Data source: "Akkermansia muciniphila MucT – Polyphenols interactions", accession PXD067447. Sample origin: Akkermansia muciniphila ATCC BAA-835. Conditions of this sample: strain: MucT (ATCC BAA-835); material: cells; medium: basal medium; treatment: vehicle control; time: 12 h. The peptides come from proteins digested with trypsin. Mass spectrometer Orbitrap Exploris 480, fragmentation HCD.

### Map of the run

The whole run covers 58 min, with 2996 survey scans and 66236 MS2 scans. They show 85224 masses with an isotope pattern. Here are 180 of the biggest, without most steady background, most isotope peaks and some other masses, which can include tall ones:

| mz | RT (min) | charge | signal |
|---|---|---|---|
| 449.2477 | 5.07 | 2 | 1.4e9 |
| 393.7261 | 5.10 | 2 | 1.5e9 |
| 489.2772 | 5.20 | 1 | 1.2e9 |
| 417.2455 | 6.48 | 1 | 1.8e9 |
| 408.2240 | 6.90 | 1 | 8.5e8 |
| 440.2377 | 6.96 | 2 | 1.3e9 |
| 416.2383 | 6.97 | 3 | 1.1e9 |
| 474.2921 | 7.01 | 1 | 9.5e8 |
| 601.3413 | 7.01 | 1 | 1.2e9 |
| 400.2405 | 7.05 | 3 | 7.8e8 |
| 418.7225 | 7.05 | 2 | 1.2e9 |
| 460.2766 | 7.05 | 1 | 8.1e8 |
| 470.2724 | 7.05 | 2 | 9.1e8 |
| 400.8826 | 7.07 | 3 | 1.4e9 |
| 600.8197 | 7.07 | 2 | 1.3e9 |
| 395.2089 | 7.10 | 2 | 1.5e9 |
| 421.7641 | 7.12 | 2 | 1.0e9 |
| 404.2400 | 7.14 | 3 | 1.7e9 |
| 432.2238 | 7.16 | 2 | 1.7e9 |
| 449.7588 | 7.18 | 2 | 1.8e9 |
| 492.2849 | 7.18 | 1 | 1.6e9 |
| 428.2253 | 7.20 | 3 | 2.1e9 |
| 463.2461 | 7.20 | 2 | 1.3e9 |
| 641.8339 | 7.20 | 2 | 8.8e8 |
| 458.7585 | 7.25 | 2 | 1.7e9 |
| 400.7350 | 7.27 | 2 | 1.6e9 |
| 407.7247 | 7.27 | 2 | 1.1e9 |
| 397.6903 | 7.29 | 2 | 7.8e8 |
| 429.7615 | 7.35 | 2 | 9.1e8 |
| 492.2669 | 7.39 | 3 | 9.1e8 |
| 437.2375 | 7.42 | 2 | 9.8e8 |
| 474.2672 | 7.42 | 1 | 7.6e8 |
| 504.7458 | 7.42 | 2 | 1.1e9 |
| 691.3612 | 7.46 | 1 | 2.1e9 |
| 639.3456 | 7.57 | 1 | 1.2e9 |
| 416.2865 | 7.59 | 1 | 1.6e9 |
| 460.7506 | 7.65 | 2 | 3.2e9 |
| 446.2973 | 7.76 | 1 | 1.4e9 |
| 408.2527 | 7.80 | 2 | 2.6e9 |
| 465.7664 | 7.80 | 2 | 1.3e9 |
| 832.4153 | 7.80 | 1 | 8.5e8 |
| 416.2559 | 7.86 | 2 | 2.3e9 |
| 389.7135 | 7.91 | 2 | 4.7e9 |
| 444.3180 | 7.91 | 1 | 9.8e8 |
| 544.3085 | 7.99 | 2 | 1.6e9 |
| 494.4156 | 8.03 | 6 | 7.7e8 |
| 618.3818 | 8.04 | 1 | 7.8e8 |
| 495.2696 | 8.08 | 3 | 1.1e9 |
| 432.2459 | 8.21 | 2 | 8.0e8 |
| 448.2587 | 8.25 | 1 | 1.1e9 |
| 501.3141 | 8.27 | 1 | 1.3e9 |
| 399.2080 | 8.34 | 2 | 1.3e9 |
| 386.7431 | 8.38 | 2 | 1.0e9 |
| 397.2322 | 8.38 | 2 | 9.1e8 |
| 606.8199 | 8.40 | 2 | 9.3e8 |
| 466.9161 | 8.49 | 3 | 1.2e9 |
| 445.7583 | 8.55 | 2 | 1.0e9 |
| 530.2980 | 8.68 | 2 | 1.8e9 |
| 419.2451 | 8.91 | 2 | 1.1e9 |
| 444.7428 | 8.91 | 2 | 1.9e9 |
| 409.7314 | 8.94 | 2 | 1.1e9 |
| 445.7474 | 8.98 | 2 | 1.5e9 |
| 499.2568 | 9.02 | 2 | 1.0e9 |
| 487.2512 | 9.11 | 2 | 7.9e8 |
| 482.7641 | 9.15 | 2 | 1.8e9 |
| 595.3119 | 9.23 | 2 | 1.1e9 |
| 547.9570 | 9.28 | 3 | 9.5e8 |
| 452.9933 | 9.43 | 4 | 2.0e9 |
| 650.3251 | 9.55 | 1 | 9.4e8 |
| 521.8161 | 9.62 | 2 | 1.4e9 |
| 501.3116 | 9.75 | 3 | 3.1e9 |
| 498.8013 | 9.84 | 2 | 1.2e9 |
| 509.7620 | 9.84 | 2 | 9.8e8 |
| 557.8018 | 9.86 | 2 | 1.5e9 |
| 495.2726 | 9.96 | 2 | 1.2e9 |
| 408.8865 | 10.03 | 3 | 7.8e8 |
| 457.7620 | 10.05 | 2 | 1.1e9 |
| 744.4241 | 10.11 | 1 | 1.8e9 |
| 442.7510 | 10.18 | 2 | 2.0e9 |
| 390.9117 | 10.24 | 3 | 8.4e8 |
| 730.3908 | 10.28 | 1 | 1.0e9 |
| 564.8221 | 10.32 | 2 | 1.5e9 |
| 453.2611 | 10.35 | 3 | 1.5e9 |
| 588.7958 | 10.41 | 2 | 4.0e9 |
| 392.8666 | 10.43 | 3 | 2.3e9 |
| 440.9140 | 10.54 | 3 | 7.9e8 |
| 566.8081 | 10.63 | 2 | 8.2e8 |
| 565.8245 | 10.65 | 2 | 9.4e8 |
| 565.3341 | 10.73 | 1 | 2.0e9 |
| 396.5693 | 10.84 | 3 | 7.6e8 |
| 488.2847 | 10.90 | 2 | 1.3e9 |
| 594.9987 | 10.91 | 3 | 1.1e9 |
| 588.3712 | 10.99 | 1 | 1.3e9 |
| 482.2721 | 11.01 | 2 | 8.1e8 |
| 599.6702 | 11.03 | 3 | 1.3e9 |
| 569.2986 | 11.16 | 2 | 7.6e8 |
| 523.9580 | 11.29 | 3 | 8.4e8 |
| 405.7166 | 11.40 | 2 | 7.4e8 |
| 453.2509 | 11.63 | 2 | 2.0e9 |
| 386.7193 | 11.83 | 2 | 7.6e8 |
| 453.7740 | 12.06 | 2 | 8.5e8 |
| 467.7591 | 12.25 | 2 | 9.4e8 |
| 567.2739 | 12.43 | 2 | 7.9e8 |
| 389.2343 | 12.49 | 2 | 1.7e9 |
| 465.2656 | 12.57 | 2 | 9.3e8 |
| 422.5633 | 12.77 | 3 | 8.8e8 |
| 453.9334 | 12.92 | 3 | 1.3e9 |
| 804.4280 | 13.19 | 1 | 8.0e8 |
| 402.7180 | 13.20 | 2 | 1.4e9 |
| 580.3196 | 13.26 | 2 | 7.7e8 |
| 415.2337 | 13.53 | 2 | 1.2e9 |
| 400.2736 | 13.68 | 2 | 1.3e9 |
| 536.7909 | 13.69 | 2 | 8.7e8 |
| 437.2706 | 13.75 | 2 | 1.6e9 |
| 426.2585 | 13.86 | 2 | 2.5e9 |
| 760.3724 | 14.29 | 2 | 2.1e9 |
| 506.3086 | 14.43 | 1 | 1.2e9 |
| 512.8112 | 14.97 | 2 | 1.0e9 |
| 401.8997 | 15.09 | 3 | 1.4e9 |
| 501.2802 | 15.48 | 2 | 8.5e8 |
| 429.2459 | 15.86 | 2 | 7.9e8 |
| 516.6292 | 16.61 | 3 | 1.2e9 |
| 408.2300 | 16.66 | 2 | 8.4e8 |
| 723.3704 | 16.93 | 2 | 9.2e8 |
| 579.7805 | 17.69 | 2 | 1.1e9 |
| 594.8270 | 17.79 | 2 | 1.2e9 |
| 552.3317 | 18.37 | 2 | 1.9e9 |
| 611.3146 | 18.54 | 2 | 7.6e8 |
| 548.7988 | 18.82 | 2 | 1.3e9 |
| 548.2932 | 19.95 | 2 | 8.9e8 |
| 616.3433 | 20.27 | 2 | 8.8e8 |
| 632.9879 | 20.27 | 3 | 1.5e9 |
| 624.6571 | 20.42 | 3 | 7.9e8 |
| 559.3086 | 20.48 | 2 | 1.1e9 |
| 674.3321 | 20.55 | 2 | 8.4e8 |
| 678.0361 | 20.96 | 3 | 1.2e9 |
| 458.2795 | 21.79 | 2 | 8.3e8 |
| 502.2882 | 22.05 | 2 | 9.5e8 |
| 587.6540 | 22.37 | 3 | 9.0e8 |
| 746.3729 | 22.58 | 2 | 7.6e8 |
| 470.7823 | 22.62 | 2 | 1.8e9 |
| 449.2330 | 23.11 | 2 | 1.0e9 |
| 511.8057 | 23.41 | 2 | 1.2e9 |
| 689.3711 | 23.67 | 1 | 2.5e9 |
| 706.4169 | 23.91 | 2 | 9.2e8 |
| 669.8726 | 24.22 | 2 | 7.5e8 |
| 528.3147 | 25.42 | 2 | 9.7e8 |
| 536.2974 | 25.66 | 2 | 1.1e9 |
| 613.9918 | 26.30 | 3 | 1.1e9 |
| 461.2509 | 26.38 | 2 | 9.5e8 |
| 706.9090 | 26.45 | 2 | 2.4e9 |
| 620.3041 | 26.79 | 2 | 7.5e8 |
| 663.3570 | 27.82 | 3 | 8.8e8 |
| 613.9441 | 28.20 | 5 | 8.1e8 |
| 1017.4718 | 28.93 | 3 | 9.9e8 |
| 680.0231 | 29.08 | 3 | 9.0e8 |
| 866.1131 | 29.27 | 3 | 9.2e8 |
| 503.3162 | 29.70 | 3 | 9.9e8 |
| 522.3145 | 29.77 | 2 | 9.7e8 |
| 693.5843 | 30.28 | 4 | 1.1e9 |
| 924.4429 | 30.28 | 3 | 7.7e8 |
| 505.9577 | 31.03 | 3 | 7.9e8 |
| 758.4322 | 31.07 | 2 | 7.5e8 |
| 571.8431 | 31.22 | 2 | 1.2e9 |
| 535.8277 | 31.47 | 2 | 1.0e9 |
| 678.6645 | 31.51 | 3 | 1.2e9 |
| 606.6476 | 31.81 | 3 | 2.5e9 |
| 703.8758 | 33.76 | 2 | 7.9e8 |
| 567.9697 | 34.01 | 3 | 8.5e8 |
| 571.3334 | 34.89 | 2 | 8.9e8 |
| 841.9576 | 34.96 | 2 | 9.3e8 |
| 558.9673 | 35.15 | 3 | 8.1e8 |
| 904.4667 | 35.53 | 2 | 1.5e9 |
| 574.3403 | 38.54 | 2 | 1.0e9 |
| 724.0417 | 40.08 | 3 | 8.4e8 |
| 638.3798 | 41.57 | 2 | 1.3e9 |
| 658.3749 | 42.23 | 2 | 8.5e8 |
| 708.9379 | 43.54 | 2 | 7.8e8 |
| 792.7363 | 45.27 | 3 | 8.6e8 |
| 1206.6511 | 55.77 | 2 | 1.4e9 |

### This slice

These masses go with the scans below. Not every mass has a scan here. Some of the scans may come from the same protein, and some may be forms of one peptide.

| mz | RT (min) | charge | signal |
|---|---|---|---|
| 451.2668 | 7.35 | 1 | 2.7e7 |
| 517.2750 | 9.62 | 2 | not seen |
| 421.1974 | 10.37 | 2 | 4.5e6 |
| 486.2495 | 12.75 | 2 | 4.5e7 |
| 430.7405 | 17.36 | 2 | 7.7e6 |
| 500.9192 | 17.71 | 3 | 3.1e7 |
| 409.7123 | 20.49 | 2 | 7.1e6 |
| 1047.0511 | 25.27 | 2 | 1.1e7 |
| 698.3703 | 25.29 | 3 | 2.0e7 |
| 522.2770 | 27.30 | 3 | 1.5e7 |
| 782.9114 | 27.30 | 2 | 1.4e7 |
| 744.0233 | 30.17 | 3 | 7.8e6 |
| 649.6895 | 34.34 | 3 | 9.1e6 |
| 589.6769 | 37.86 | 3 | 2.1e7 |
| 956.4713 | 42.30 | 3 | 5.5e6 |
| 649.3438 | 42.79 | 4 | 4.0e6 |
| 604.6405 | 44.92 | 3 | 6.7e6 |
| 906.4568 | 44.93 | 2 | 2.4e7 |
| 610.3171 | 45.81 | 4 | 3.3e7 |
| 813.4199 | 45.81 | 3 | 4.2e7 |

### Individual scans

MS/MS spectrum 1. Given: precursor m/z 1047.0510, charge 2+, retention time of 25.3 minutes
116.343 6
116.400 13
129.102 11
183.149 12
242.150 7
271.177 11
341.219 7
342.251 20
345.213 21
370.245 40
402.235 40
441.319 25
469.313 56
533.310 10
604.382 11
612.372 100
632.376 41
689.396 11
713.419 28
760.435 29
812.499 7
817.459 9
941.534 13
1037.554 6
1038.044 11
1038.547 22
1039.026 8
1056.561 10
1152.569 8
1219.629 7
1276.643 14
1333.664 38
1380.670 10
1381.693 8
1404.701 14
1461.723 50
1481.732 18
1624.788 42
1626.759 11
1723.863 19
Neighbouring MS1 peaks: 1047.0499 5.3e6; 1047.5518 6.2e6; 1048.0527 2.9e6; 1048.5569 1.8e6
Proposed peptide: KAAVVYGAGGYDEVTPLGPTK
Posterior probability: 99%
Alternative assignments: none in contention
Source protein: Anthranilate phosphoribosyltransferase (trpD, B2ULG6)
Peak labels: y6 (612.372) | b5 (469.313) | y15 (1461.723) | y16 (1624.788) | b6 (632.376) | y4 (402.235) | b4 (370.245) | y13 (1333.664) | b8 (760.435) | y7 (713.419) | a5 (441.319) | precursor-NH3++ (1038.547) | y3 (345.213) | a4 (342.251) | y17 (1723.863) | b15 (1481.732) | y14 (1404.701) | y12 (1276.643) | y9 (941.534) | precursor-H2O++ (1038.044) | b3 (271.177) | a6 (604.382) | b7 (689.396) | y1-H2O (129.102) | y10 (1056.561) | b14 (1380.670) | b9 (817.459) | b12 (1152.569) | int AAV (242.150) | int AAVV (341.219) | y11 (1219.629)

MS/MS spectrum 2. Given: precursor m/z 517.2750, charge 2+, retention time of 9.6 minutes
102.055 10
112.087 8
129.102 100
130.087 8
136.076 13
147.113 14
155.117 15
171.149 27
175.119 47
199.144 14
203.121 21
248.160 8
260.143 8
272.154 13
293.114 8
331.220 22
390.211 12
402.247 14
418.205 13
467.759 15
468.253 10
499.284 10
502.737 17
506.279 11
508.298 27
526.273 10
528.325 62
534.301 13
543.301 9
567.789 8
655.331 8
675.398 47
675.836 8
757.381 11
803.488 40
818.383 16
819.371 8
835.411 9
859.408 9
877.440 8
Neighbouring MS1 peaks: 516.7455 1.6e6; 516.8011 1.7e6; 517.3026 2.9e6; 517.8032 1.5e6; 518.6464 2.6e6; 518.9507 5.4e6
Proposed peptide: VVYEPDRR
Posterior probability: 99%
Alternative assignments: none in contention
Source protein: Uncharacterized protein (Amuc_0976, B2UQS3)
Peak labels: y1 (175.119) | a2 (171.149) | y2 (331.220) | y6-NH3 (818.383) | b2 (199.144) | y6++ (418.205) | y4++ (272.154) | imm(Y) (136.076) | y4-NH3 (526.273) | imm(E) (102.055) | y4 (543.301) | y6 (835.411) | imm(R-NH3) (112.087)
Apparently also in the isolation window: VMKFPQKR, 2+, precursor 517.30. Ions: b4 (506.279) | y4 (528.325) | y5 (675.398) | y6 (803.488)

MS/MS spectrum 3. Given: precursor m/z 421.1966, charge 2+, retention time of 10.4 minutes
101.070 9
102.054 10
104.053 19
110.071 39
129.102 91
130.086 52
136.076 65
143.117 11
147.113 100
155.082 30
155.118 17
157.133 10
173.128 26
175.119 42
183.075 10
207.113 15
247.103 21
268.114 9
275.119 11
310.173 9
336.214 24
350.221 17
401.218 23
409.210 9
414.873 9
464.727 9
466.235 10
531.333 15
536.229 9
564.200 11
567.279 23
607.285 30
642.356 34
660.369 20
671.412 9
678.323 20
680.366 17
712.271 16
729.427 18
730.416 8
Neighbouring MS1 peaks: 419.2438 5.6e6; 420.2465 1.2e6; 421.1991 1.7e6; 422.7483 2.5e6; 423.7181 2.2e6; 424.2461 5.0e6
Proposed peptide: YAAEMTR
Posterior probability: 95%
Alternative assignments: none in contention
Source protein: Uncharacterized protein (Amuc_0976, B2UQS3)
Peak labels: imm(Y) (136.076) | y1 (175.119) | y5 (607.285) | y6 (678.323) | imm(M) (104.053) | a2 (207.113) | imm(E) (102.054)

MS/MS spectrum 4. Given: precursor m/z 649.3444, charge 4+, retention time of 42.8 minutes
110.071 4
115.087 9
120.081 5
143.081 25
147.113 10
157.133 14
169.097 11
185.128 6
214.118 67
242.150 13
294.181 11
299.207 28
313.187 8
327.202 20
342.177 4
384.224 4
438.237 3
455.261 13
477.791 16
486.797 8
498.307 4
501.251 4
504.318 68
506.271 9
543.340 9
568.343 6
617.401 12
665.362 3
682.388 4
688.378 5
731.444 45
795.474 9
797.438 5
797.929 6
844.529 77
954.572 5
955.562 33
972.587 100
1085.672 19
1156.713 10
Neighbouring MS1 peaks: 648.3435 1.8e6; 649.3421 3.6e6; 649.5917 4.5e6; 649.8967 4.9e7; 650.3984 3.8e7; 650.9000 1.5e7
Proposed peptide: RLLDERNFAFLFAPNFHPSFR
Posterior probability: 60%
Alternative assignments: none in contention
Source protein: Anthranilate phosphoribosyltransferase (trpD, B2ULG6), if the peptide is right
Peak labels: y4 (506.271) | imm(F) (120.081) | b11++ (688.378) | b13++ (797.438) | b4 (498.307) | imm(H) (110.071) | y8++ (501.251)
Apparently also in the isolation window: AAAIQLNLPLFK, 2+, precursor 649.90. Ions: b2 (143.081) | y1 (147.113) | b3 (214.118) | y2 (294.181) | b4 (327.202) | b5 (455.261) | y4 (504.318) | b6 (568.343) | y5 (617.401) | b7 (682.388) | y6 (731.444) | b8 (795.474) | y7 (844.529) | y8 (972.587) | y9 (1085.672) | y10 (1156.713)

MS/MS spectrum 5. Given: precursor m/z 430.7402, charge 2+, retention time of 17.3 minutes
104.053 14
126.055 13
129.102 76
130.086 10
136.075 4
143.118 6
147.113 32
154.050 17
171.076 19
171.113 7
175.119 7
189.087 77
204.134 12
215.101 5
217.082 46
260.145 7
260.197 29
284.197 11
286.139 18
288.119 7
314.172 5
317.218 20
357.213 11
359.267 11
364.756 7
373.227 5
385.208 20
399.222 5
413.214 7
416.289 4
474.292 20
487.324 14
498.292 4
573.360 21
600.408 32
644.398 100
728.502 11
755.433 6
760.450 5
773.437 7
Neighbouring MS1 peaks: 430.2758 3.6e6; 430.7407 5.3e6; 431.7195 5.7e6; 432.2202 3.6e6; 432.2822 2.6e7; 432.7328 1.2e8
Proposed peptide: SEAVDVLK
Posterior probability: 99%
Alternative assignments: none in contention
Source protein: Anthranilate phosphoribosyltransferase (trpD, B2ULG6)
Peak labels: y6 (644.398) | a2 (189.087) | y1-H2O (129.102) | b2 (217.082) | y1 (147.113) | y2 (260.197) | y5 (573.360) | y4 (474.292) | int AVDV (385.208) | int AVD (286.139) | y3 (359.267) | y1-NH3 (130.086) | b3 (288.119) | y7 (773.437) | int AV (171.113) | y7-H2O (755.433) | int AV-CO (143.118) | int VDV (314.172) | int VD (215.101)
Apparently also in the isolation window: MKIAVIGK, 2+, precursor 430.28. Ions: y2 (204.134) | b2 (260.145) | y3 (317.218) | b3 (373.227) | y4 (416.289) | y5 (487.324) | y6 (600.408) | y7 (728.502)

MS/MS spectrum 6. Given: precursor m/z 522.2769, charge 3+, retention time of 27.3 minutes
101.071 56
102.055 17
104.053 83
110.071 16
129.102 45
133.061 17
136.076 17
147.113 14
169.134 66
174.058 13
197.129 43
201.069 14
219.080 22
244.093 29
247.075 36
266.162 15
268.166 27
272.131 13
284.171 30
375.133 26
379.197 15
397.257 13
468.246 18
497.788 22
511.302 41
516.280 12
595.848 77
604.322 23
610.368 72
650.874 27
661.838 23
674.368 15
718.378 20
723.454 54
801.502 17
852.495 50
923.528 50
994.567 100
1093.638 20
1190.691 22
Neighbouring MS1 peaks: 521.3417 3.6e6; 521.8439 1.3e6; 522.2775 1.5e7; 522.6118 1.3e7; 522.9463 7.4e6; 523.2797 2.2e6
Proposed peptide: MDQPVAAEIVNLHK
Posterior probability: 99%
Alternative assignments: none in contention
Source protein: ABC transporter related (Amuc_1760, B2UMM2)
Peak labels: y9 (994.567) | imm(M) (104.053) | y11++ (595.848) | y5 (610.368) | int PV-CO (169.134) | imm(Q) (101.071) | y6 (723.454) | y7 (852.495) | y8 (923.528) | y1-H2O (129.102) | int PV (197.129) | y4 (511.302) | b2 (247.075) | y2 (284.171) | int DQ (244.093) | int PVA (268.166) | y12-H2O++ (650.874) | b3 (375.133) | y9++ (497.788) | a2 (219.080) | y11 (1190.691) | y10 (1093.638) | int PVAAE (468.246) | imm(E) (102.055) | imm(H) (110.071) | y2-H2O (266.162) | y1 (147.113) | y3 (397.257)

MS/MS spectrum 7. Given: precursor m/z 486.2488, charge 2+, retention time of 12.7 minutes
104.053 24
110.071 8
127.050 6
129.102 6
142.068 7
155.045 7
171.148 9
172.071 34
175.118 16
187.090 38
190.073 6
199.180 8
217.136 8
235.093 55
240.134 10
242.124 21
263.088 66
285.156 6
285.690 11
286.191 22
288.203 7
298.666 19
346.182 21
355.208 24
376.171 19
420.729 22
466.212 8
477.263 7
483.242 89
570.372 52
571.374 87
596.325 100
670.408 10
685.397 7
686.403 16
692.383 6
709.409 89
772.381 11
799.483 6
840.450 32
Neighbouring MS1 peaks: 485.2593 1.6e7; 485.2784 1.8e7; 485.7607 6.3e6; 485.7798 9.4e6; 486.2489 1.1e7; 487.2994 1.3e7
Proposed peptide: MMIIHNGR
Posterior probability: 99%
Alternative assignments: none in contention
Source protein: Anthranilate phosphoribosyltransferase (trpD, B2ULG6)
Peak labels: y5 (596.325) | y4 (483.242) | y6 (709.409) | b2 (263.088) | a2 (235.093) | int NG (172.071) | y7 (840.450) | y6++ (355.208) | imm(M) (104.053) | y7++ (420.729) | y4++ (242.124) | y3 (346.182) | y5++ (298.666) | b3 (376.171) | y1 (175.118) | imm(H) (110.071) | y4-NH3 (466.212) | y6-NH3 (692.383)

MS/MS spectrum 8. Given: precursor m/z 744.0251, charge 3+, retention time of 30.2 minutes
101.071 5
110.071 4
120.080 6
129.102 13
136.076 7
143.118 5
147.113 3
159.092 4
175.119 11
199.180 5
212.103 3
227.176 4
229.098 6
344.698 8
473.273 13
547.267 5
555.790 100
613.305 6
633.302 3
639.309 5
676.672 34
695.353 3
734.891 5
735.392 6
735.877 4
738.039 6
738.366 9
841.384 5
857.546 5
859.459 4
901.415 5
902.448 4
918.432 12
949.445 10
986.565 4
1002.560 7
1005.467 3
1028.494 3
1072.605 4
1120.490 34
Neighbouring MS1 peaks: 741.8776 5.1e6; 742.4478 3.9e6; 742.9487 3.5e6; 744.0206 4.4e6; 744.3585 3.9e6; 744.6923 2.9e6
Proposed peptide: SDLPSFSRDDIRYAAEMTR
Posterior probability: 60%
Alternative assignments: none in contention
Source protein: Uncharacterized protein (Amuc_0976, B2UQS3), if the peptide is right
Peak labels: y9++ (555.790) | y17+++ (676.672) | b10 (1120.490) | y1 (175.119) | y16-NH3++ (949.445) | imm(Y) (136.076) | imm(F) (120.080) | y10++ (613.305) | y7 (841.384) | b9 (1005.467) | b12++ (695.353)

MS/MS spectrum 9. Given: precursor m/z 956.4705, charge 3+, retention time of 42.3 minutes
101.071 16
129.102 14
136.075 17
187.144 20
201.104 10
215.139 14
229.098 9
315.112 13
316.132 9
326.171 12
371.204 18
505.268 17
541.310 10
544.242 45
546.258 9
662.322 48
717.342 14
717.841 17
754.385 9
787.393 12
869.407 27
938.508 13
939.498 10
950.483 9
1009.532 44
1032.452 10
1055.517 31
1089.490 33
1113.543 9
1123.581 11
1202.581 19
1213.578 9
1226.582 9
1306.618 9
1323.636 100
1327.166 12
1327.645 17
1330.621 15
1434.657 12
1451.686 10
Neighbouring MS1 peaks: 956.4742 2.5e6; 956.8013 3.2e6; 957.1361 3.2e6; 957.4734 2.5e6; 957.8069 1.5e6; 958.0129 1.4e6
Proposed peptide: LTPMSLDPLDYGIQPCNPEELAVHSK
Posterior probability: 90%
Alternative assignments: none in contention
Source protein: Anthranilate phosphoribosyltransferase (trpD, B2ULG6)
Peak labels: y12 (1323.636) | y12++ (662.322) | int PMSLD (544.242) | y9 (1009.532) | y19++ (1055.517) | a2 (187.144) | y3 (371.204) | y13-NH3++ (717.841) | y9++ (505.268) | imm(Y) (136.075) | imm(Q) (101.071) | y1-H2O (129.102) | b2 (215.139) | y13-H2O++ (717.342) | int PCN (315.112) | y13-NH3 (1434.657) | int LDP (326.171) | y10 (1123.581) | y13 (1451.686) | y5 (541.310) | int PMS (316.132) | int PLDYG (546.258) | y11 (1226.582) | y12-NH3 (1306.618)

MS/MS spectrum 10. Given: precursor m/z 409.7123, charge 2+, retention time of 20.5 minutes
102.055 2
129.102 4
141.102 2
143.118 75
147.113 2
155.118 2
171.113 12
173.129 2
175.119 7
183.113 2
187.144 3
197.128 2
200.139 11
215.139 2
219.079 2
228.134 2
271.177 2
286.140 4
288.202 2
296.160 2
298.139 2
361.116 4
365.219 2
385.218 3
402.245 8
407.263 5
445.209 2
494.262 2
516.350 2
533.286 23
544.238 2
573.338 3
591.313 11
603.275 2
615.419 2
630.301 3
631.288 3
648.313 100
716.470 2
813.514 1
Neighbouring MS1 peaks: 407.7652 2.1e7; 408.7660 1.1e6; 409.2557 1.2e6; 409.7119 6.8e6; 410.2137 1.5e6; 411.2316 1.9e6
Proposed peptide: GIDMNIR
Posterior probability: 99%
Alternative assignments: none in contention
Source protein: ABC transporter related (Amuc_1760, B2UMM2)
Peak labels: y5 (648.313) | a2 (143.118) | y4 (533.286) | b2 (171.113) | int NI-CO (200.139) | y3 (402.245) | y1 (175.119) | int DMN (361.116) | b3 (286.140) | y3-NH3 (385.218) | y5-H2O (630.301) | y5-NH3 (631.288) | int NI (228.134) | y2 (288.202) | y2-NH3 (271.177)
Apparently also in the isolation window: EIVAPTVAGLKK, 3+, precursor 409.26. Ions: y1 (147.113) | y5 (516.350) | y6 (615.419) | y7 (716.470) | y8 (813.514)

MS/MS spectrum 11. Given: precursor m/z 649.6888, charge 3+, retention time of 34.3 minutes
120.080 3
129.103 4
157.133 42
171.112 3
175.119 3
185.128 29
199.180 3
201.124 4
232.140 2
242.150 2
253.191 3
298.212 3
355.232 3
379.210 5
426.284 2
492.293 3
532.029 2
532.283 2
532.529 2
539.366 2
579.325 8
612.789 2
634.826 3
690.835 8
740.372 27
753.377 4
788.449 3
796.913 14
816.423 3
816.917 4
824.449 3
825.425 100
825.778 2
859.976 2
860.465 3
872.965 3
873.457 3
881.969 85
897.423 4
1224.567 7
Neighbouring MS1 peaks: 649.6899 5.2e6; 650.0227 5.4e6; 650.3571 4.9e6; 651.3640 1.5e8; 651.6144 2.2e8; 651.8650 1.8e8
Proposed peptide: ALLGLVRPTEGSC[Propionamide]SIFGR
Posterior probability: 90%
Alternative assignments: none in contention
Source protein: ABC transporter related (Amuc_1760, B2UMM2)
Peak labels: y15++ (825.425) | y16++ (881.969) | a2 (157.133) | b2 (185.128) | y13++ (740.372) | y14++ (796.913) | y5 (579.325) | y12++ (690.835) | y11 (1224.567) | y3 (379.210) | y8 (897.423) | y6 (753.377) | y15-NH3++ (816.917) | int SI (201.124) | b4 (355.232) | y16-NH3++ (873.457) | y15-H2O++ (816.423) | y4 (492.293) | imm(F) (120.080) | int LG (171.112) | y16-H2O++ (872.965) | y1 (175.119) | b3 (298.212) | y2 (232.140) | int GLVR (426.284) | y11++ (612.789)

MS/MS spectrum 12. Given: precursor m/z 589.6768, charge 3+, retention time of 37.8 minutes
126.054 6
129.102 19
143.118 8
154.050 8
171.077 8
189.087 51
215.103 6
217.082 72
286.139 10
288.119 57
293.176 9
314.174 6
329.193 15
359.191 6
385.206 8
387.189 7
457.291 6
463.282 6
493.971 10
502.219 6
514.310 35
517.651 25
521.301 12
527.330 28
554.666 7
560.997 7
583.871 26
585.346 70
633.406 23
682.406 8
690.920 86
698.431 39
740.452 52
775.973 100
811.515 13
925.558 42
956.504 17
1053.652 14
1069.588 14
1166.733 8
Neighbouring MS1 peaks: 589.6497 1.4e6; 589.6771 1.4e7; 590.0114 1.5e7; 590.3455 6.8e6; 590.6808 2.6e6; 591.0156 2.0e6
Relative to scan 5, the neutral mass is about 906.54 Da heavier. The peaks in common include scan 5's b2 and b3. Shifted by that mass: scan 5's y1 to 1053.652 (y10 here), y2 to 1166.733 (y11 here).
Proposed peptide: SEAVDVLKNILAGKGPR
Posterior probability: 99%
Alternative assignments: none in contention
Source protein: Anthranilate phosphoribosyltransferase (trpD, B2ULG6)
Peak labels: y15++ (775.973) | y13++ (690.920) | b2 (217.082) | y6 (585.346) | b3 (288.119) | y14++ (740.452) | a2 (189.087) | y9 (925.558) | y7 (698.431) | y5 (514.310) | y10++ (527.330) | y11++ (583.871) | y15+++ (517.651) | y12++ (633.406) | b9 (956.504) | y3 (329.193) | y10 (1053.652) | b10 (1069.588) | y8 (811.515) | y14+++ (493.971) | int AVD (286.139) | y6++ (293.176) | y13-NH3++ (682.406) | int AVDV (385.206) | y11 (1166.733) | b4 (387.189) | int VD (215.103) | int VDV (314.174) | a4 (359.191) | b5 (502.219) | y9++ (463.282) | y4 (457.291)

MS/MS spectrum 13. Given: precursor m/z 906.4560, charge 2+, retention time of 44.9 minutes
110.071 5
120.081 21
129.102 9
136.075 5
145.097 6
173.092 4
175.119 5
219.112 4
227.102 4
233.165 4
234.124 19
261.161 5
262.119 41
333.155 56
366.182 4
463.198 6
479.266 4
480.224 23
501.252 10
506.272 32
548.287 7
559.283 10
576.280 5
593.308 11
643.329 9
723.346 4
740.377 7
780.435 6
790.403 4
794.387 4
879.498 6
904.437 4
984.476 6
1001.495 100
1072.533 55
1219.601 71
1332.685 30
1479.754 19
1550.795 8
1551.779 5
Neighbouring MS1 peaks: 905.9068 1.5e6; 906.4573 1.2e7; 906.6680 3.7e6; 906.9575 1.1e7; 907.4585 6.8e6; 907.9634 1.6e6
Proposed peptide: NFAFLFAPNFHPSFR
Posterior probability: 99%
Alternative assignments: none in contention
Source protein: Anthranilate phosphoribosyltransferase (trpD, B2ULG6)
Peak labels: y8 (1001.495) | y10 (1219.601) | b3 (333.155) | y9 (1072.533) | b2 (262.119) | y4 (506.272) | y11 (1332.685) | b4 (480.224) | imm(F) (120.081) | y12 (1479.754) | a2 (234.124) | b5 (593.308) | y8++ (501.252) | y5 (643.329) | y13 (1550.795) | b6 (740.377) | b4-NH3 (463.198) | y8-NH3 (984.476) | imm(H) (110.071) | y1 (175.119) | b5-NH3 (576.280) | int FL (261.161) | b6-NH3 (723.346) | int FL-CO (233.165) | int FA (219.112) | y6 (790.403) | b7-NH3 (794.387) | y7 (904.437) | int FAF (366.182) | int FAFL (479.266)

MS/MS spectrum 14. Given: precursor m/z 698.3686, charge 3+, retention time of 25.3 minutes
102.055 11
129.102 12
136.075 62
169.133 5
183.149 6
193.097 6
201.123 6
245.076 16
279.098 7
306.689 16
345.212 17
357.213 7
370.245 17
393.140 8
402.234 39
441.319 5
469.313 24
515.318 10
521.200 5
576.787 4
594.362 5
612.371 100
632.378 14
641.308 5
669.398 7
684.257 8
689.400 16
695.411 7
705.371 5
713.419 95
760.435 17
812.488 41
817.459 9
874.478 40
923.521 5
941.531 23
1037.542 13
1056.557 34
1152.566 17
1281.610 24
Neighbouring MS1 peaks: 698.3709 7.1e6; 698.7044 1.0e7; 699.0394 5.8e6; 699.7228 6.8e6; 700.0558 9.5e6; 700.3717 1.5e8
Same neutral mass as scan 1, in a different charge state and at about the same time. Recurring here: scan 1's b9, b12, y3, y4, y6, y7, y9 and y10.
Proposed peptide: KAAVVYGAGGYDEVTPLGPTK
Posterior probability: 99%
Alternative assignments: none in contention
Source protein: Anthranilate phosphoribosyltransferase (trpD, B2ULG6)
Peak labels: y6 (612.371) | y7 (713.419) | imm(Y) (136.075) | y8 (812.488) | b10 (874.478) | y4 (402.234) | y10 (1056.557) | b5 (469.313) | b13 (1281.610) | y9 (941.531) | y3 (345.212) | b8 (760.435) | b4 (370.245) | b12 (1152.566) | int DE (245.076) | y6++ (306.689) | b7 (689.400) | b6 (632.378) | b11 (1037.542) | y1-H2O (129.102) | imm(E) (102.055) | y5 (515.318) | b9 (817.459) | int GGYD (393.140) | int YD (279.098) | y7++ (357.213) | y7-H2O (695.411) | int VT (201.123) | y9-H2O (923.521) | a5 (441.319) | b13++ (641.308) | y6-H2O (594.362) | b12++ (576.787)

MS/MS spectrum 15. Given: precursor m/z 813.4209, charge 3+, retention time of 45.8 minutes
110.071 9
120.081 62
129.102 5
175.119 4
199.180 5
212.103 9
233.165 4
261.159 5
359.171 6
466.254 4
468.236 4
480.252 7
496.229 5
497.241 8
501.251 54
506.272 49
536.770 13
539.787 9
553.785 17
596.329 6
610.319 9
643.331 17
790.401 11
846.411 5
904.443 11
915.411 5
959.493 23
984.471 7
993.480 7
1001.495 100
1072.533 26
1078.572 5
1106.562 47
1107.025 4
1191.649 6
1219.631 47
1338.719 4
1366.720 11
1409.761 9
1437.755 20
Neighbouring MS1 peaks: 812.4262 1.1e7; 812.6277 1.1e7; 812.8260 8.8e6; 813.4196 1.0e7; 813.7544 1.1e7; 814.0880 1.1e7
Against scan 13, this peptide measures about 626.34 Da heavier. Recurring here: scan 13's y1, y4, y5, y6, y7, y8, y8++ and y9. Moved by the same mass: scan 13's b3 to 959.493 (b8 here), b4 to 1106.562 (b9 here), b6 to 1366.720 (b11 here).
Proposed peptide: LLDERNFAFLFAPNFHPSFR
Posterior probability: 99%
Alternative assignments: none in contention
Source protein: Anthranilate phosphoribosyltransferase (trpD, B2ULG6)
Peak labels: y8 (1001.495) | imm(F) (120.081) | y8++ (501.251) | y4 (506.272) | b9 (1106.562) | precursor++ (1219.631) | y9 (1072.533) | b8 (959.493) | b12 (1437.755) | b9++ (553.785) | y5 (643.331) | y9++ (536.770) | y7 (904.443) | b11 (1366.720) | y6 (790.401) | a12 (1409.761) | int PN (212.103) | imm(H) (110.071) | y8-NH3 (984.471) | b8++ (480.252) | int PNF (359.171) | int PNFH (496.229) | int FL (261.159) | a9 (1078.572) | a2 (199.180) | y1 (175.119) | int FL-CO (233.165) | a11 (1338.719)

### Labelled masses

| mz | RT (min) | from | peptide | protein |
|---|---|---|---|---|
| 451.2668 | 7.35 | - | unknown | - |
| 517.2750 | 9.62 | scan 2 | VVYEPDRR | Uncharacterized protein (B2UQS3) |
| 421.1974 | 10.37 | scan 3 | YAAEMTR | Uncharacterized protein (B2UQS3) |
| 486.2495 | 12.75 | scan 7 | MMIIHNGR | trpD |
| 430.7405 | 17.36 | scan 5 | SEAVDVLK | trpD |
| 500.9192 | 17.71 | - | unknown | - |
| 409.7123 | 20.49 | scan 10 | GIDMNIR | ABC transporter related (B2UMM2) |
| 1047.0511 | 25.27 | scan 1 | KAAVVYGAGGYDEVTPLGPTK | trpD |
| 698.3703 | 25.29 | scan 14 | KAAVVYGAGGYDEVTPLGPTK | trpD |
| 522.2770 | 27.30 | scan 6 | MDQPVAAEIVNLHK | ABC transporter related (B2UMM2) |
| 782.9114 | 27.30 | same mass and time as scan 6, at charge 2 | MDQPVAAEIVNLHK | ABC transporter related (B2UMM2) |
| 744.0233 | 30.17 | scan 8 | SDLPSFSRDDIRYAAEMTR (uncertain) | Uncharacterized protein (B2UQS3), if the peptide is right |
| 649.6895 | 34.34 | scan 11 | ALLGLVRPTEGSC[Propionamide]SIFGR | ABC transporter related (B2UMM2) |
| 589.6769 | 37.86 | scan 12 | SEAVDVLKNILAGKGPR | trpD |
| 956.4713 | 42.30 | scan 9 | LTPMSLDPLDYGIQPCNPEELAVHSK | trpD |
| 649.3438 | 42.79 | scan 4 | RLLDERNFAFLFAPNFHPSFR (uncertain) | trpD, if the peptide is right |
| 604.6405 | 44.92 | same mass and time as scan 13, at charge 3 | NFAFLFAPNFHPSFR | trpD |
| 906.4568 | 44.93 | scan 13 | NFAFLFAPNFHPSFR | trpD |
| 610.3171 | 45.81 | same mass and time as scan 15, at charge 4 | LLDERNFAFLFAPNFHPSFR | trpD |
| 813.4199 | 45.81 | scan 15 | LLDERNFAFLFAPNFHPSFR | trpD |

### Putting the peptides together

- Scans 1, 5, 7, 9, 12, 13, 14 and 15: 7 peptides of Anthranilate phosphoribosyltransferase (trpD, B2ULG6). These scans cover residues 340-359 and 413-484 of its 530 residues. Scan 4 may belong here too.
- Scans 2 and 3: 2 peptides of Uncharacterized protein (Amuc_0976, B2UQS3). These scans cover residues 23-37 of its 189 residues. Scan 8 may belong here too.
- Scans 6, 10 and 11: 3 peptides of ABC transporter related (Amuc_1760, B2UMM2). These scans cover residues 1-14, 30-36 and 57-74 of its 292 residues.